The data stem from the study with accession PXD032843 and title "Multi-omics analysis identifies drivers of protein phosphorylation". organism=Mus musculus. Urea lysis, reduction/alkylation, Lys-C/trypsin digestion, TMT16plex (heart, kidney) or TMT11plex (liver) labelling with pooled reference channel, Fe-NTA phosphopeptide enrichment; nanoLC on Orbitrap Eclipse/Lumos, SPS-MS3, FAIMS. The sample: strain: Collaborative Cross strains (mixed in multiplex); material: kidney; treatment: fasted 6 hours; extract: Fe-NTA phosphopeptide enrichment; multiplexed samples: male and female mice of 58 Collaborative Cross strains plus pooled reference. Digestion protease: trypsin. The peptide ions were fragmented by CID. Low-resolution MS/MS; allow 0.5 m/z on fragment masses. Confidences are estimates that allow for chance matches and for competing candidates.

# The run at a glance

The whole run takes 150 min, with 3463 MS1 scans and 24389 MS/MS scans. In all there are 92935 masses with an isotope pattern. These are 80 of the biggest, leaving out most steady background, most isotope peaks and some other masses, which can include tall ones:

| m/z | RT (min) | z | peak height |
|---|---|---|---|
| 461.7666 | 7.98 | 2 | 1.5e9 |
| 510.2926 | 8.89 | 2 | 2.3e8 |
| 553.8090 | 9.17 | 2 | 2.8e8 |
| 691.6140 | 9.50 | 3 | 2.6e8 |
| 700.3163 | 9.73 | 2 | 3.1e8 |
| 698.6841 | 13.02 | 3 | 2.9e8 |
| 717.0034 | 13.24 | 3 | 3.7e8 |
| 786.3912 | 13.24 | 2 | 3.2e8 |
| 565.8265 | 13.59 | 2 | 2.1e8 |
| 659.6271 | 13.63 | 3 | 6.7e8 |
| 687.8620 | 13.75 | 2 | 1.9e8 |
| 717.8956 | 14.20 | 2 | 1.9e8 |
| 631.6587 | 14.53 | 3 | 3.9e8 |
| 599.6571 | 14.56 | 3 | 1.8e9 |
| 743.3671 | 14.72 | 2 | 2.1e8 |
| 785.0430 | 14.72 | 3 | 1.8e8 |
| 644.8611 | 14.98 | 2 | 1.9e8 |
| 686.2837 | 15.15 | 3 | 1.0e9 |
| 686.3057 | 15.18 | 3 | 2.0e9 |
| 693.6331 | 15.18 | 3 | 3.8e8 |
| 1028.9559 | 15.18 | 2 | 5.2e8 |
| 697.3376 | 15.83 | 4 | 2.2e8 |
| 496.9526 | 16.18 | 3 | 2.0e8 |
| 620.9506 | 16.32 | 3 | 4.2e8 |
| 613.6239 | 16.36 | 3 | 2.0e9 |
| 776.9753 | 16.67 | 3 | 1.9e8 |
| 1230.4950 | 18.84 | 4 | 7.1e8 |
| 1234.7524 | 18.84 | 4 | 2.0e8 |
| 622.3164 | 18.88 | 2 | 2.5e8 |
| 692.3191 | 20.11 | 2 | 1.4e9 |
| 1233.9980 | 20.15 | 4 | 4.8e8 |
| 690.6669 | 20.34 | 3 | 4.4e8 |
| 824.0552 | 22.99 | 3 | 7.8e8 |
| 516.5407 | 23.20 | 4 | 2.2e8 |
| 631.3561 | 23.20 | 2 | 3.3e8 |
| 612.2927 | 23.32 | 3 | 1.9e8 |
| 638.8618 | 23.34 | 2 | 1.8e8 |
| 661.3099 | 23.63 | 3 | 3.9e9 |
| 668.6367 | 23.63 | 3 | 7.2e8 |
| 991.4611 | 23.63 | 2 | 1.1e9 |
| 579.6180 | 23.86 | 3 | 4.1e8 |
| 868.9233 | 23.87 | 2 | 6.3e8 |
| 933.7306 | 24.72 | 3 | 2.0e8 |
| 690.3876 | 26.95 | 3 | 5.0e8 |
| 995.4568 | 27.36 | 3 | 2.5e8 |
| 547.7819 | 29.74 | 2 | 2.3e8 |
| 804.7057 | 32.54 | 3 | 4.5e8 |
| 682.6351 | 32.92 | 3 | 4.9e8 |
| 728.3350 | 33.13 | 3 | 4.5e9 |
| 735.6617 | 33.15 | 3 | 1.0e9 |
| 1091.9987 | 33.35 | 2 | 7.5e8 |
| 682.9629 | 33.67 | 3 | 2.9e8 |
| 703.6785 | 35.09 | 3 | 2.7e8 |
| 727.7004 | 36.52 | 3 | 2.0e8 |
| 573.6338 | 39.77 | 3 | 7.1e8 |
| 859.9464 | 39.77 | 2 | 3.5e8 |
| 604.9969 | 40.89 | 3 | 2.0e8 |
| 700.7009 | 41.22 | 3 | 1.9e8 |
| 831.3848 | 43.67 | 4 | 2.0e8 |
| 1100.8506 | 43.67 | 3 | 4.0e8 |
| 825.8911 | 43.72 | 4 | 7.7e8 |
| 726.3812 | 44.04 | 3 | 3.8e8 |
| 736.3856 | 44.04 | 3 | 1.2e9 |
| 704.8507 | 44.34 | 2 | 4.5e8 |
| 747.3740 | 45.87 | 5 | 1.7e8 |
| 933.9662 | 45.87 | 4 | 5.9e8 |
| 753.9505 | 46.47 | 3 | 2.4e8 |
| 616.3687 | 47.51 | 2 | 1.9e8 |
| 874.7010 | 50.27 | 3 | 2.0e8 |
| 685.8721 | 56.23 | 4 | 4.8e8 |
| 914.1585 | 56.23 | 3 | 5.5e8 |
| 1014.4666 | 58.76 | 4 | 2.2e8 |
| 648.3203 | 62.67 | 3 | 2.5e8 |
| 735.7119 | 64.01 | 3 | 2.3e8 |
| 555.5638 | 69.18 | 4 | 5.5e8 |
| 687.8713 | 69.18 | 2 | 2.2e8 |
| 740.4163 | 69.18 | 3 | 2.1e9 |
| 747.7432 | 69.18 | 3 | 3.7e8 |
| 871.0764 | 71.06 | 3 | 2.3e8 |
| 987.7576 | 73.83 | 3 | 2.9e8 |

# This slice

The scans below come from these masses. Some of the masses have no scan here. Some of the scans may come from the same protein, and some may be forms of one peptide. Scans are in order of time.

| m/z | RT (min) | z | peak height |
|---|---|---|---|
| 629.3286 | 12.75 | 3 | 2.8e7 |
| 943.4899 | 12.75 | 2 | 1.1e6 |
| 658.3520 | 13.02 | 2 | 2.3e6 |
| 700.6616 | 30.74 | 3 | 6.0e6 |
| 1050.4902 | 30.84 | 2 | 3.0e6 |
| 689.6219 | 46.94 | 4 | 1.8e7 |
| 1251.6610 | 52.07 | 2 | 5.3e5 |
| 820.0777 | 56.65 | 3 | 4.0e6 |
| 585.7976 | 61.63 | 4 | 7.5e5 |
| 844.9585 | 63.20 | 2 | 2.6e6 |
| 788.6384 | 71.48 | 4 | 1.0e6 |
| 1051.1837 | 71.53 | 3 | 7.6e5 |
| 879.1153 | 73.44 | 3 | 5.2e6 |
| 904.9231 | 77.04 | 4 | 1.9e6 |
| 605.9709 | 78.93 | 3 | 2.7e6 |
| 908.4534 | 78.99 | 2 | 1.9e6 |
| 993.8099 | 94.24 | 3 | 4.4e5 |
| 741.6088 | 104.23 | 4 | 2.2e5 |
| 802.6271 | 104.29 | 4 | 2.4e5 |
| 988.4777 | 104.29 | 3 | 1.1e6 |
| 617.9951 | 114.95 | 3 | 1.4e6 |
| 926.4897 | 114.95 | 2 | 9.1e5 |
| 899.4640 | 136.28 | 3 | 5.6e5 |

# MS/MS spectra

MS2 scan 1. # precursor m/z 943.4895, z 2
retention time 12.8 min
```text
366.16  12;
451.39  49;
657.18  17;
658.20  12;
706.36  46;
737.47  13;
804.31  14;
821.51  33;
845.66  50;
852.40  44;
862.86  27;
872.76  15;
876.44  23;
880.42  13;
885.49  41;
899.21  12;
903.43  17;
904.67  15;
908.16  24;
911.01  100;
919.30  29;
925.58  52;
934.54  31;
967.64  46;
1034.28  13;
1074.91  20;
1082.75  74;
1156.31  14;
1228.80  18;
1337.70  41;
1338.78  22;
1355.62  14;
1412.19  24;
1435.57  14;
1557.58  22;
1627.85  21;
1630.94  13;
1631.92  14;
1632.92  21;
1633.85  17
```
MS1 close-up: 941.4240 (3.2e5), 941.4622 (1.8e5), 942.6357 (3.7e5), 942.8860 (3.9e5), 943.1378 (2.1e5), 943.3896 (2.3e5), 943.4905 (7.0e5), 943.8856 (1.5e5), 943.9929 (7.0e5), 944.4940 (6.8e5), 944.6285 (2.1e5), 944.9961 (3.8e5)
Identified fragments: y1+ at 451.39; y4-H3PO4+ at 706.36; b1+ at 737.47; y4+ at 804.31; y5-H3PO4+ at 821.51; b2+ at 852.40; y5+ at 919.30; precursor-H2O++ at 934.54; b3+ at 967.64; y6+ at 1034.28; b4+ at 1082.75; b7-H3PO4+ at 1337.70; b7-H3PO4+ 13C at 1338.78; b7+ at 1435.57
Potential peptides:
1. (tmtpro)-K(tmtpro)DDDAS(ph)DK(tmtpro) [99%]
Protein: 17S U2 SnRNP complex component HTATSF1 (Htatsf1, Q8BGC0)

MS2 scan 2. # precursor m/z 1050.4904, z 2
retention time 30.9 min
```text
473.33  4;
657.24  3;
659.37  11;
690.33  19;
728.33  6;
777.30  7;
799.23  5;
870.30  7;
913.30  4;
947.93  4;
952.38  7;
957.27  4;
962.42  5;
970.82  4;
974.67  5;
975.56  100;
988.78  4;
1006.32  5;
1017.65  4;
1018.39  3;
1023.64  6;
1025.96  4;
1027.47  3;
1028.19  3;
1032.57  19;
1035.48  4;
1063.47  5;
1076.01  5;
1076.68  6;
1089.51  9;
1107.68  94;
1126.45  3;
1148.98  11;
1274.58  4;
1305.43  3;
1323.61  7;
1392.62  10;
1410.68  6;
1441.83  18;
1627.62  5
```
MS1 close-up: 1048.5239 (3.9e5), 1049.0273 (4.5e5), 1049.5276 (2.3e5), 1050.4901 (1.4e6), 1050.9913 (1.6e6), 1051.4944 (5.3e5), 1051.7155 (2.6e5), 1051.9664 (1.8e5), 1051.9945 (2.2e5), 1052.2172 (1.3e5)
Identified fragments: b2+ at 473.33; b4+ at 659.37; y7+ at 690.33; b5-H3PO4+ at 728.33; y8+ at 777.30; y10+ at 975.56; b8-H3PO4+ at 1027.47; b8-H2O+ at 1107.68; y13+ at 1274.58; b10+ at 1323.61; b11-H2O+ at 1392.62; b11+ at 1410.68; y16+ at 1627.62
Potential peptides:
1. (tmtpro)-PASVS(ph)PTTPTSPTEGEAS [90%]
Protein: Cytoplasmic dynein 1 light intermediate chain 1 (Dync1li1, Q8R1Q8)

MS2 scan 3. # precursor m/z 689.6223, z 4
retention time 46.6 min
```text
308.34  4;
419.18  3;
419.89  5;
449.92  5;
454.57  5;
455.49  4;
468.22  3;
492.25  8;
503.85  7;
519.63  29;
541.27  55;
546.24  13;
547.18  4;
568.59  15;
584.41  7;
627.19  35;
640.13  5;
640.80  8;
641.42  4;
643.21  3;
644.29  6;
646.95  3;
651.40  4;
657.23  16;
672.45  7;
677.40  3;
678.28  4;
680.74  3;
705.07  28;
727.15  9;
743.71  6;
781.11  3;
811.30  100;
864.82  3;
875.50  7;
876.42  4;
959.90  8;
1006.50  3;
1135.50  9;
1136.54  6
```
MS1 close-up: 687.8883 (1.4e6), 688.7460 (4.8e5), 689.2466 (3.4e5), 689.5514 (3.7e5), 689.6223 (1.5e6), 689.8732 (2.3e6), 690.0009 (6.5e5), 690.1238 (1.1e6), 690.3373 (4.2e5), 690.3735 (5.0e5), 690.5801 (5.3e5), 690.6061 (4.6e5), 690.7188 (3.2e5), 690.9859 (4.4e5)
Identified fragments: y5++ at 449.92; b8-H3PO4++ at 519.63; y12+++ at 541.27; b3-H3PO4+ at 546.24; b3-H3PO4+ 13C at 547.18; y8++ at 627.19; b3+ at 644.29; b11-H3PO4++ at 646.95; y17+++ at 705.07; y10++ at 727.15; y12++ at 811.30; y13++ at 875.50; y15++ at 959.90; b7+ at 1006.50; b8+ at 1135.50; b8+ 13C at 1136.54
Potential peptides:
1. (tmtpro)-SAT(ph)PPPAEPASLPQEPPK(tmtpro)PR [75%]
2. (tmtpro)-S(ph)ATPPPAEPASLPQEPPK(tmtpro)PR [15%]
Protein: Ras GTPase-activating protein-binding protein 2 (G3bp2, Q3U931)

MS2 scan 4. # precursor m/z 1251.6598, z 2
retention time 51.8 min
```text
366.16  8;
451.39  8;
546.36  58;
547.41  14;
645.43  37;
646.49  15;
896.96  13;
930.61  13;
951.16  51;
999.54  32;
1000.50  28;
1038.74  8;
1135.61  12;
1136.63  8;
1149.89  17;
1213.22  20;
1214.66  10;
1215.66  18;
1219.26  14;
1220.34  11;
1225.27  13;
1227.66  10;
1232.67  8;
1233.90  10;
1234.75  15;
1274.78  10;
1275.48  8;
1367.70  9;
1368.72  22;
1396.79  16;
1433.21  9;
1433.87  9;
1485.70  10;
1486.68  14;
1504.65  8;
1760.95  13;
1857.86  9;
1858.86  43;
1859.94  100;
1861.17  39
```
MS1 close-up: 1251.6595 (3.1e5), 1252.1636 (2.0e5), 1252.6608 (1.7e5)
Identified fragments: y1+ at 451.39; b3-H3PO4+ at 546.36; b3-H3PO4+ 13C at 547.41; y3+ at 645.43; y3+ 13C at 646.49; y6+ at 999.54; b8+ at 1135.61; b8+ 13C at 1136.63; b9-H2O+ at 1214.66; b9+ at 1232.67; a10+ at 1275.48; y10+ at 1367.70; b12-H2O+ at 1485.70; b15+ at 1857.86; y15+ at 1858.86
Potential peptides:
1. (tmtpro)-SAT(ph)PPPAEPASLPQEPPK(tmtpro) [55%]
2. (tmtpro)-S(ph)ATPPPAEPASLPQEPPK(tmtpro) [35%]
Protein: Ras GTPase-activating protein-binding protein 2 (G3bp2, Q3U931)

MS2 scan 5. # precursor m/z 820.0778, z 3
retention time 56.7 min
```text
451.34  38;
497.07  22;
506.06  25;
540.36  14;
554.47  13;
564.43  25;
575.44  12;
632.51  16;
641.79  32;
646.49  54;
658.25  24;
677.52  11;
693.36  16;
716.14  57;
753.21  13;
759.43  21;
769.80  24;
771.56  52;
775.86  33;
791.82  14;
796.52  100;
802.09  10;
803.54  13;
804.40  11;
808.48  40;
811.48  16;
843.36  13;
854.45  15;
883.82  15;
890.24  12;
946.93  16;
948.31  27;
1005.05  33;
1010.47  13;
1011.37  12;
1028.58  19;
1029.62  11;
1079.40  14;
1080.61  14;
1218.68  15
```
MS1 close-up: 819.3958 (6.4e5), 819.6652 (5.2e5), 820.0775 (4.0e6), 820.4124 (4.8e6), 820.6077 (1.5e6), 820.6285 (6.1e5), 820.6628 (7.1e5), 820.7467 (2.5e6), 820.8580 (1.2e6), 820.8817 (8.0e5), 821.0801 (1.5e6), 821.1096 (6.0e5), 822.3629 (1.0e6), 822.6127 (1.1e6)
Identified fragments: y1+ at 451.34; y6++ at 540.36; b8-H2O++ at 554.47; y2+ at 564.43; b10-H3PO4++ at 641.79; y3+ at 693.36; y9++ at 716.14; y10++ at 759.43; b12-H3PO4++ at 769.80; b5+ at 854.45; b13++ at 883.82; b14++ at 948.31; b7-H2O+ at 1010.47; b7+ at 1028.58; b7+ 13C at 1029.62
Potential peptides:
1. (tmtpro)-LDHALSSPSS(ph)PC(cam)EEIK(tmtpro) [70%]
2. (tmtpro)-LDHALSSPS(ph)SPC(cam)EEIK(tmtpro) [15%]
3. (tmtpro)-LDHALSS(ph)PSSPC(cam)EEIK(tmtpro) [10%]
Protein: Phytanoyl-CoA hydroxylase-interacting protein-like (Phyhipl, Q8BGT8)

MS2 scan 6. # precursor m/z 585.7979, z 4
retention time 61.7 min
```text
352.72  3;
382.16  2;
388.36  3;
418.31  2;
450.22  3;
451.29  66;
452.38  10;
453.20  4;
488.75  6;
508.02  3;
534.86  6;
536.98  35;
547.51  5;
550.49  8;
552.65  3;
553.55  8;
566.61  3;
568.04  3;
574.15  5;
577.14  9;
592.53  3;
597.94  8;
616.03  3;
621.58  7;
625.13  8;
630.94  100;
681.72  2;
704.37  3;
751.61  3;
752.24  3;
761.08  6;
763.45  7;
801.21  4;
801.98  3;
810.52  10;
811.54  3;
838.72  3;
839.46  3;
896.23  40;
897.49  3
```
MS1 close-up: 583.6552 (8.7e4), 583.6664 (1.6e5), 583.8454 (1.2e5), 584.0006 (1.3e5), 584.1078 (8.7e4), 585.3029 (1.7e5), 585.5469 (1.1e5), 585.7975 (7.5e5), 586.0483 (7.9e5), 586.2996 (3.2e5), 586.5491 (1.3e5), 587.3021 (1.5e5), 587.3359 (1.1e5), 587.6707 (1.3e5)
Identified fragments: b1+ at 418.31; y1+ at 451.29; y1+ 13C at 452.38; y2+ at 550.49; y8++ at 568.04; b11++ at 810.52; b13++ at 896.23
Potential peptides:
1. (tmtpro)-LFDDS(ph)DERGTVGNVK(tmtpro) [90%]
2. (tmtpro)-LFDDSDERGT(ph)VGNVK(tmtpro) [10%]
Protein: 17S U2 SnRNP complex component HTATSF1 (Htatsf1, Q8BGC0)

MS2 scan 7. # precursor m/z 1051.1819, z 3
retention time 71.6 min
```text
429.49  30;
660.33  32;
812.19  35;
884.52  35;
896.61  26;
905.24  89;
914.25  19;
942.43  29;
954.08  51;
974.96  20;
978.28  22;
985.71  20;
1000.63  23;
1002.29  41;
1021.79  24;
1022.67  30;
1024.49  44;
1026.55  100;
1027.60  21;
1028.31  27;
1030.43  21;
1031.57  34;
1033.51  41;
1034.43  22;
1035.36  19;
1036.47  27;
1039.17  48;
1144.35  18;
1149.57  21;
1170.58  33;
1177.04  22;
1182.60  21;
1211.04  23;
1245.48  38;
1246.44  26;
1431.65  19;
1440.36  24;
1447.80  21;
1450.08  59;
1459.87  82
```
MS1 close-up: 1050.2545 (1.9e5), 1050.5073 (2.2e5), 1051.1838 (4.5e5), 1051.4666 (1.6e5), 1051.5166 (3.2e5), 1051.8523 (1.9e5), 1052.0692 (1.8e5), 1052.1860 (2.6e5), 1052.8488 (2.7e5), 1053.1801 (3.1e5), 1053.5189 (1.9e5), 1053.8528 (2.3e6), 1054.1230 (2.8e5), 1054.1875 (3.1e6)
Identified fragments: b3+ at 660.33; b12-H3PO4++ at 812.19; b13++ at 896.61; b14-H3PO4++ at 905.24; y16-H3PO4++ at 942.43; b14++ at 954.08; b8+ at 1170.58; y10+ at 1245.48; y12+ at 1431.65; b23-H3PO4++ at 1440.36
Potential peptides:
1. (tmtpro)-NLQPLGQDRNS(ph)LADLDSQLQEQER [90%]
Protein: Isoform 2 of Pleckstrin homology domain-containing family A member 7 (Plekha7, Q3UIL6-2) (or a close relative)

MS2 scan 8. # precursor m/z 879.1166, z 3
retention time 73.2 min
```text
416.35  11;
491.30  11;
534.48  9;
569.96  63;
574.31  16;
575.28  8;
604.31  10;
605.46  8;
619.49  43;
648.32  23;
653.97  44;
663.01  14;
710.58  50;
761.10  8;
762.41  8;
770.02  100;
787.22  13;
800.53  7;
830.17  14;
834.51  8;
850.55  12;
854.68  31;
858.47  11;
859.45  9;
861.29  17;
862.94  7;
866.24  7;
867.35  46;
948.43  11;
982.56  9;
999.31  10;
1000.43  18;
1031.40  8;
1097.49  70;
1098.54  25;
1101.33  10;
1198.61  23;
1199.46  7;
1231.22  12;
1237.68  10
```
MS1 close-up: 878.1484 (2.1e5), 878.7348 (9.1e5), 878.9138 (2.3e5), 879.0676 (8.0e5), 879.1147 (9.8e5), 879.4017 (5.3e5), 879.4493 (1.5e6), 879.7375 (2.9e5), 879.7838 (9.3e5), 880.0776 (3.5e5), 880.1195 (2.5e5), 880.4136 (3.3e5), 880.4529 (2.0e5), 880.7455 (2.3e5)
Identified fragments: a2+ at 491.30; b7++ at 534.48; b8++ at 569.96; b9++ at 619.49; b3+ at 648.32; b10++ at 663.01; b11-H2O++ at 710.58; b12-H2O++ at 761.10; b12++ at 770.02; y7+ at 787.22; y10+ at 1000.43; y11+ at 1097.49; y11+ 13C at 1098.54; y12+ at 1198.61; y12+ 13C at 1199.46; b22++ at 1231.22; b9+ at 1237.68
Potential peptides:
1. (tmtpro)-VDEPPPQAVSLTPGGVSSS(ph)ALSR [25%]
2. (tmtpro)-VDEPPPQAVSLTPGGVSSSALS(ph)R [20%]
3. (tmtpro)-VDEPPPQAVSLTPGGVS(ph)SSALSR [20%]
4. (tmtpro)-VDEPPPQAVSLTPGGVSS(ph)SALSR [20%]
Protein: Endothelial cell-selective adhesion molecule (Esam, Q925F2)

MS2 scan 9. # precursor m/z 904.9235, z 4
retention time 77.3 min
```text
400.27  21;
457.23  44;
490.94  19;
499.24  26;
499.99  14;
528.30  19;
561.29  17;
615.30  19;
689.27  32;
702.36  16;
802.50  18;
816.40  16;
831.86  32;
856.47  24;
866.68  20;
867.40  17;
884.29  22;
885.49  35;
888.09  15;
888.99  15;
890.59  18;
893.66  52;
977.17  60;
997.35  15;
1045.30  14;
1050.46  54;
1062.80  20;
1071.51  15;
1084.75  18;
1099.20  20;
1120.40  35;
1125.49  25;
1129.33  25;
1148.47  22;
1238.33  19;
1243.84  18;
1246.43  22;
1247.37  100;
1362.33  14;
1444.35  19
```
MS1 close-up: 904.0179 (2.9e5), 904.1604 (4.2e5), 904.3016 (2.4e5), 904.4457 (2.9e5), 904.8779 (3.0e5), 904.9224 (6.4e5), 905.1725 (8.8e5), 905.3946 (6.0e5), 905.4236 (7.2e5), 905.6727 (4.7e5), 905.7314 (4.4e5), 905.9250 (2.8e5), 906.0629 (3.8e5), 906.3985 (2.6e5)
Identified fragments: y4+ at 561.29; y5+ at 689.27; y6+ at 802.50; y21+++ at 831.86; y14++ at 856.47; b5-NH3+ at 867.40; b5+ at 884.29; b7+ at 1125.49; y21++ at 1246.43
Potential peptides:
1. (tmtpro)-SSMC(cam)NLQPLGQDRNSLADLDS(ph)QLQEQER [70%]
2. (tmtpro)-SSMC(cam)NLQPLGQDRNS(ph)LADLDSQLQEQER [20%]
Protein: Isoform 2 of Pleckstrin homology domain-containing family A member 7 (Plekha7, Q3UIL6-2) (or a close relative)

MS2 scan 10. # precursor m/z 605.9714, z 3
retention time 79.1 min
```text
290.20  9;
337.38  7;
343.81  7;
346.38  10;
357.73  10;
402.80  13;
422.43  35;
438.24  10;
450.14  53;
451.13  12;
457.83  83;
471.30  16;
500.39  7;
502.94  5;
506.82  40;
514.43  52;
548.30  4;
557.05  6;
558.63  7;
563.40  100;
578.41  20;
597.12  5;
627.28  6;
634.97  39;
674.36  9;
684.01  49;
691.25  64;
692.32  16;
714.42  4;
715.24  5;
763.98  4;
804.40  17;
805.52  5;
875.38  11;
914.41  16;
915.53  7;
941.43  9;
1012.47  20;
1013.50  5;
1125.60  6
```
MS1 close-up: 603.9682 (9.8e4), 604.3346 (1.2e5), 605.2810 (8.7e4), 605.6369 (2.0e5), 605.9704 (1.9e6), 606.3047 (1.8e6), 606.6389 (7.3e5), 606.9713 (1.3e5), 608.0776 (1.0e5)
Identified fragments: y2+ at 290.20; y5++ at 346.38; b4-H3PO4++ at 357.73; y6++ at 402.80; y7++ at 438.24; y3+ at 450.14; y3+ 13C at 451.13; b6-H3PO4++ at 457.83; b5++ at 471.30; y8++ at 502.94; b6++ at 506.82; b7-H3PO4++ at 514.43; b7++ at 563.40; b8-H3PO4++ at 578.41; b8++ at 627.28; b9-H3PO4++ at 634.97; y5-NH3+ at 674.36; b9++ at 684.01; y5+ at 691.25; y5+ 13C at 692.32; b4-H3PO4+ at 714.42; b10++ at 763.98; y6+ at 804.40; y6+ 13C at 805.52; y7+ at 875.38; b6-H3PO4+ at 914.41; b6-H3PO4+ 13C at 915.53; b5+ at 941.43; b6+ at 1012.47; b6+ 13C at 1013.50; b7+ at 1125.60
Potential peptides:
1. (tmtpro)-NLS(ph)LEAIQLC(cam)DR [99%]
Protein: Phytanoyl-CoA hydroxylase-interacting protein-like (Phyhipl, Q8BGT8)

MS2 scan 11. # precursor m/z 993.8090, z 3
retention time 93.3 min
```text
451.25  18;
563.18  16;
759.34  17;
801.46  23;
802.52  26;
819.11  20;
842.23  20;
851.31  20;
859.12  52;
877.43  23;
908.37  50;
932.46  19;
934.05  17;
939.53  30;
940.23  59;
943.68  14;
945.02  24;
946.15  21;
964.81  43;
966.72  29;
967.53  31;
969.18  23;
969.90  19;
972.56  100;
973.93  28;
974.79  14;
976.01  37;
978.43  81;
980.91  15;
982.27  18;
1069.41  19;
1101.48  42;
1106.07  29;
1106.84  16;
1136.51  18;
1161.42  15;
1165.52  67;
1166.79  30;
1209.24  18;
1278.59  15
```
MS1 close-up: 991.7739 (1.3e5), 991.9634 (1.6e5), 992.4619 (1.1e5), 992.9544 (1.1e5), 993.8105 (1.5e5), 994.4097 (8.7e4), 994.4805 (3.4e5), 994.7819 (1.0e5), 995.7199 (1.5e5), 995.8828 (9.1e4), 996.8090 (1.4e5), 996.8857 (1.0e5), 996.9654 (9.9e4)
Identified fragments: y3+ at 451.25; b2+ at 563.18; b4+ at 759.34; y13++ at 801.46; b12-H3PO4++ at 802.52; b12++ at 851.31; y14++ or b13-H3PO4++ at 859.12; b13++ at 908.37; b15-H3PO4++ at 980.91; y9+ at 1165.52; y20++ at 1209.24; y10+ at 1278.59
Potential peptides:
1. (tmtpro)-EEPVLT(ph)PIDEGHLPM(ox)INQDEFR [90%]
Protein: Protein kinase C eta type (Prkch, P23298)

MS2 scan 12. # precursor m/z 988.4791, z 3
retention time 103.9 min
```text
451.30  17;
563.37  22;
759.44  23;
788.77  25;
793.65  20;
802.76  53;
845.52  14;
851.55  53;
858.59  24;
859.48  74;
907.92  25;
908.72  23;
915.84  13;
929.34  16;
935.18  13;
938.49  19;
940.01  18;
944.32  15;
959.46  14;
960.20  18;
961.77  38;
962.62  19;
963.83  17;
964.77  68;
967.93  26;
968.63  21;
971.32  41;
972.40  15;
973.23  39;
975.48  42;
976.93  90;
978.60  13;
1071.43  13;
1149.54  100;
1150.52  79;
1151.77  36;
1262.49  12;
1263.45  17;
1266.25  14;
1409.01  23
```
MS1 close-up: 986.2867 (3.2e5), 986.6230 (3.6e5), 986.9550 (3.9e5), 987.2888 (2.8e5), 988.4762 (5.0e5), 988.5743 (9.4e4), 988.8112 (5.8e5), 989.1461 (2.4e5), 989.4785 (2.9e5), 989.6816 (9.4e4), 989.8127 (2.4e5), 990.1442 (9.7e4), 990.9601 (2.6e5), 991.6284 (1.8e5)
Relative to scan 11, the neutral mass is about 15.99 Da lighter. Shared peaks include that scan's b2+, b4+, b12++ and y3+. Moved by the same mass, divided by the ion's charge: scan 11's y9+ to 1149.54, y10+ to 1262.49, y13++ to 793.65.
Identified fragments: y3+ at 451.30; b2+ at 563.37; b4+ at 759.44; y13++ at 793.65; b12-H3PO4++ at 802.76; b12++ at 851.55; b15-H3PO4++ at 973.23; y9+ at 1149.54; y10+ at 1262.49; b8+ at 1263.45
Potential peptides:
1. (tmtpro)-EEPVLT(ph)PIDEGHLPMINQDEFR [90%]
Protein: Protein kinase C eta type (Prkch, P23298)

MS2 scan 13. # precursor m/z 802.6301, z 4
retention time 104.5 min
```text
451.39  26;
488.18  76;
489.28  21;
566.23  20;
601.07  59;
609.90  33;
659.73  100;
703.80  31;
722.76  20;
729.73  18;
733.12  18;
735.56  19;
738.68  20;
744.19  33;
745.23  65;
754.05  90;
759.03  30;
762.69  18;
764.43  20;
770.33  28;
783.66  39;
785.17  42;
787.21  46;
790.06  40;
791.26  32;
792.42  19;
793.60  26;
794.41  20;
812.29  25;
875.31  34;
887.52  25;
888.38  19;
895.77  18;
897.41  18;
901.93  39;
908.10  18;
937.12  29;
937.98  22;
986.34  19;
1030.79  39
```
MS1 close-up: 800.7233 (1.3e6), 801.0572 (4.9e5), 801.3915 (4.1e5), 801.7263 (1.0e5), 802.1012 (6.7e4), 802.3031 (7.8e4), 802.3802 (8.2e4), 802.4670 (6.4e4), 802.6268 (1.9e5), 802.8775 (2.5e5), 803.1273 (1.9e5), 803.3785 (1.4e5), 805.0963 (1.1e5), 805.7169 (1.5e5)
Identified fragments: y4+ at 488.18; y4+ 13C at 489.28; y5+ at 601.07; y14++ at 744.19; b13-H3PO4++ at 812.29
Potential peptides:
1. (tmtpro)-LLDLS(ph)DSTSVASFPSADETDGNLPESR [25%]
2. (tmtpro)-LLDLSDS(ph)TSVASFPSADETDGNLPESR [15%]
3. (tmtpro)-LLDLSDSTS(ph)VASFPSADETDGNLPESR [10%]
4. (tmtpro)-LLDLSDST(ph)SVASFPSADETDGNLPESR [5%]
Protein: Rho-associated protein kinase 1 (Rock1, P70335), if the peptide is right

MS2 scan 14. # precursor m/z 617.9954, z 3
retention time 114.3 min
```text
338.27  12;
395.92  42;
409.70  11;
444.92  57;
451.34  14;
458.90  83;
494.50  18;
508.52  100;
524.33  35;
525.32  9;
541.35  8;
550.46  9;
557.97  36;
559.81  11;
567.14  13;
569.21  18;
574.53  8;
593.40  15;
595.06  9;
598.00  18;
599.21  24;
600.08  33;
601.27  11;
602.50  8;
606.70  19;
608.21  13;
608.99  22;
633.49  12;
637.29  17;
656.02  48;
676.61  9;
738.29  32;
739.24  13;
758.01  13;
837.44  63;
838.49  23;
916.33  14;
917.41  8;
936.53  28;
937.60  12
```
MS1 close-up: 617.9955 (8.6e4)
Identified fragments: y2+ at 338.27; b6++ at 508.52; y3+ at 524.33; y3+ 13C at 525.32; b7++ at 557.97; y9++ at 567.14; b8++ or y10-H3PO4++ at 608.21; y4+ at 637.29; b9-H2O++ at 656.02; y5+ at 738.29; y5+ 13C at 739.24; b10++ at 758.01; y6+ at 837.44; y6+ 13C at 838.49; b5+ at 916.33; y7+ at 936.53; y7+ 13C at 937.60
Potential peptides:
1. (tmtpro)-AYT(ph)PVVVTLWYR [90%]
2. (tmtpro)-AY(ph)TPVVVTLWYR [10%]
Protein: Cyclin-dependent kinase 11B (Cdk11b, P24788)

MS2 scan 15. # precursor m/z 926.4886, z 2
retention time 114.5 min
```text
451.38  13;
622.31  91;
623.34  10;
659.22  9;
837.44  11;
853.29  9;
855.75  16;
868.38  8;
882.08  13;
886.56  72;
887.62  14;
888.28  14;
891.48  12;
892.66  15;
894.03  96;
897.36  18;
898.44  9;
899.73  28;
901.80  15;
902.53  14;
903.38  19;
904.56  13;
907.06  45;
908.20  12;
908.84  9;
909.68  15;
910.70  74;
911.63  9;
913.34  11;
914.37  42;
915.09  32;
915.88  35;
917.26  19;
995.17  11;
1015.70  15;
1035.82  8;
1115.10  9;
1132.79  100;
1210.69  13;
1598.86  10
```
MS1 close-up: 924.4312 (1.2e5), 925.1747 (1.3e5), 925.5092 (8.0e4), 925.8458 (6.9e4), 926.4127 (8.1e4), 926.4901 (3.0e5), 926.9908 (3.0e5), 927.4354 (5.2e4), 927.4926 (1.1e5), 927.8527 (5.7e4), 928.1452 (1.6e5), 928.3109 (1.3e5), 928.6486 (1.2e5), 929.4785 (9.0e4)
Identified fragments: b3-H3PO4+ at 622.31; b3-H3PO4+ 13C at 623.34; y6+ at 837.44; b6+ at 1015.70; y8+ at 1035.82; y9+ at 1132.79
Potential peptides:
1. (tmtpro)-AYT(ph)PVVVTLWYR [90%]
Protein: Cyclin-dependent kinase 11B (Cdk11b, P24788)

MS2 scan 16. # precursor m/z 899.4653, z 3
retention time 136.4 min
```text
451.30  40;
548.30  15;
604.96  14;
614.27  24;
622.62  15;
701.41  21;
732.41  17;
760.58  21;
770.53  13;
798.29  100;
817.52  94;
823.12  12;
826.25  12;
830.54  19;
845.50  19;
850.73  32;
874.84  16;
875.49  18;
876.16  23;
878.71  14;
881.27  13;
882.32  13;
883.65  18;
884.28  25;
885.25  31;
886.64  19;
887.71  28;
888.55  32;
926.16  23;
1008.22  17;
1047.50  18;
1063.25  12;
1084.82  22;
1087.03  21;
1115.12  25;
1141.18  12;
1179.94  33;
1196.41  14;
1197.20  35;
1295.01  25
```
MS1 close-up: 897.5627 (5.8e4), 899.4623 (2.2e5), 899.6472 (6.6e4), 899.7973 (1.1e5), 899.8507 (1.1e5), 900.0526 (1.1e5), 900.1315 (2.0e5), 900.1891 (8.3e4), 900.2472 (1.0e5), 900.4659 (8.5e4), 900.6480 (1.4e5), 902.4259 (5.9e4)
Identified fragments: y1+ at 451.30; b9++ at 604.96; y2+ at 614.27; y3+ at 701.41; b12-H2O++ at 760.58; b13++ at 826.25; y4+ at 830.54
Potential peptides:
1. (tmtpro)-AAFDDAIAELDTLSEESYK(tmtpro) [90%]
Protein: 14-3-3 protein epsilon (Ywhae, P62259)

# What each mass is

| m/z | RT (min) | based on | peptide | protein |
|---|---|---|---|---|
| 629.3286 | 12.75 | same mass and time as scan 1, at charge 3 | (tmtpro)-K(tmtpro)DDDAS(ph)DK(tmtpro) | Htatsf1 |
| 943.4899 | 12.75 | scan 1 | (tmtpro)-K(tmtpro)DDDAS(ph)DK(tmtpro) | Htatsf1 |
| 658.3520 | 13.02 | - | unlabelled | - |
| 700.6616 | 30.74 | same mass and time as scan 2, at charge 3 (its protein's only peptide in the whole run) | (tmtpro)-PASVS(ph)PTTPTSPTEGEAS | Dync1li1 (rests on one peptide) |
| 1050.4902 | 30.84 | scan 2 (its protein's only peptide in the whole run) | (tmtpro)-PASVS(ph)PTTPTSPTEGEAS | Dync1li1 (rests on one peptide) |
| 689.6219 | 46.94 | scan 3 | (tmtpro)-SAT(ph)PPPAEPASLPQEPPK(tmtpro)PR (site uncertain) | G3bp2 |
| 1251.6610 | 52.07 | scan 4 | (tmtpro)-SAT(ph)PPPAEPASLPQEPPK(tmtpro) (site uncertain) | G3bp2 |
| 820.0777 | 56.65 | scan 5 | (tmtpro)-LDHALSSPSS(ph)PC(cam)EEIK(tmtpro) (site uncertain) | Phyhipl |
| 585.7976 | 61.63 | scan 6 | (tmtpro)-LFDDS(ph)DERGTVGNVK(tmtpro) (site uncertain) | Htatsf1 |
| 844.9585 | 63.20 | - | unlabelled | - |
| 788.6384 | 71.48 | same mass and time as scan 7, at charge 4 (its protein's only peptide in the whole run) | (tmtpro)-NLQPLGQDRNS(ph)LADLDSQLQEQER | Plekha7 (or a close relative) (rests on one peptide) |
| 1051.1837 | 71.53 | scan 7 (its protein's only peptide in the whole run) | (tmtpro)-NLQPLGQDRNS(ph)LADLDSQLQEQER | Plekha7 (or a close relative) (rests on one peptide) |
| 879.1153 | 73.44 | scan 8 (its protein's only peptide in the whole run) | (tmtpro)-VDEPPPQAVSLTPGGVSSS(ph)ALSR (site uncertain) | Esam (rests on one peptide) |
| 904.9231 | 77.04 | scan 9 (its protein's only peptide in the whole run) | (tmtpro)-SSMC(cam)NLQPLGQDRNSLADLDS(ph)QLQEQER (site uncertain) | Plekha7 (or a close relative) (rests on one peptide) |
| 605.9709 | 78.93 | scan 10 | (tmtpro)-NLS(ph)LEAIQLC(cam)DR | Phyhipl |
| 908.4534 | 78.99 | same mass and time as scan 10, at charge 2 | (tmtpro)-NLS(ph)LEAIQLC(cam)DR | Phyhipl |
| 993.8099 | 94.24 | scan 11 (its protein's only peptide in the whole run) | (tmtpro)-EEPVLT(ph)PIDEGHLPM(ox)INQDEFR | Prkch (rests on one peptide) |
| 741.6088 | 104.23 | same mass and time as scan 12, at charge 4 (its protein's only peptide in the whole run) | (tmtpro)-EEPVLT(ph)PIDEGHLPMINQDEFR | Prkch (rests on one peptide) |
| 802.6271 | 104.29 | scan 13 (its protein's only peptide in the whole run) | (tmtpro)-LLDLS(ph)DSTSVASFPSADETDGNLPESR (only a guess) | Rock1, if the peptide is right (rests on one peptide) |
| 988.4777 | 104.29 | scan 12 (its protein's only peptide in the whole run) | (tmtpro)-EEPVLT(ph)PIDEGHLPMINQDEFR | Prkch (rests on one peptide) |
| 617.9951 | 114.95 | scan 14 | (tmtpro)-AYT(ph)PVVVTLWYR (site uncertain) | Cdk11b |
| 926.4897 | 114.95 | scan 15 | (tmtpro)-AYT(ph)PVVVTLWYR | Cdk11b |
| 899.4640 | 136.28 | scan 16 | (tmtpro)-AAFDDAIAELDTLSEESYK(tmtpro) | Ywhae |

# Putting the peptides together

- Scans 1 and 6: 2 peptides of 17S U2 SnRNP complex component HTATSF1 (Htatsf1, Q8BGC0). These scans cover residues 692-699 and 720-734 of its 757 residues.
- Scans 3 and 4: 2 peptides of Ras GTPase-activating protein-binding protein 2 (G3bp2, Q3U931). These scans cover residues 225-244 of its 448 residues.
- Scans 5 and 10: 2 peptides of Phytanoyl-CoA hydroxylase-interacting protein-like (Phyhipl, Q8BGT8). These scans cover residues 6-33 of its 375 residues.
- Scans 7 and 9: 2 peptides of Isoform 2 of Pleckstrin homology domain-containing family A member 7 (Plekha7, Q3UIL6-2). These scans cover residues 1212-1239 of its 1266 residues. Each could also come from a close relative.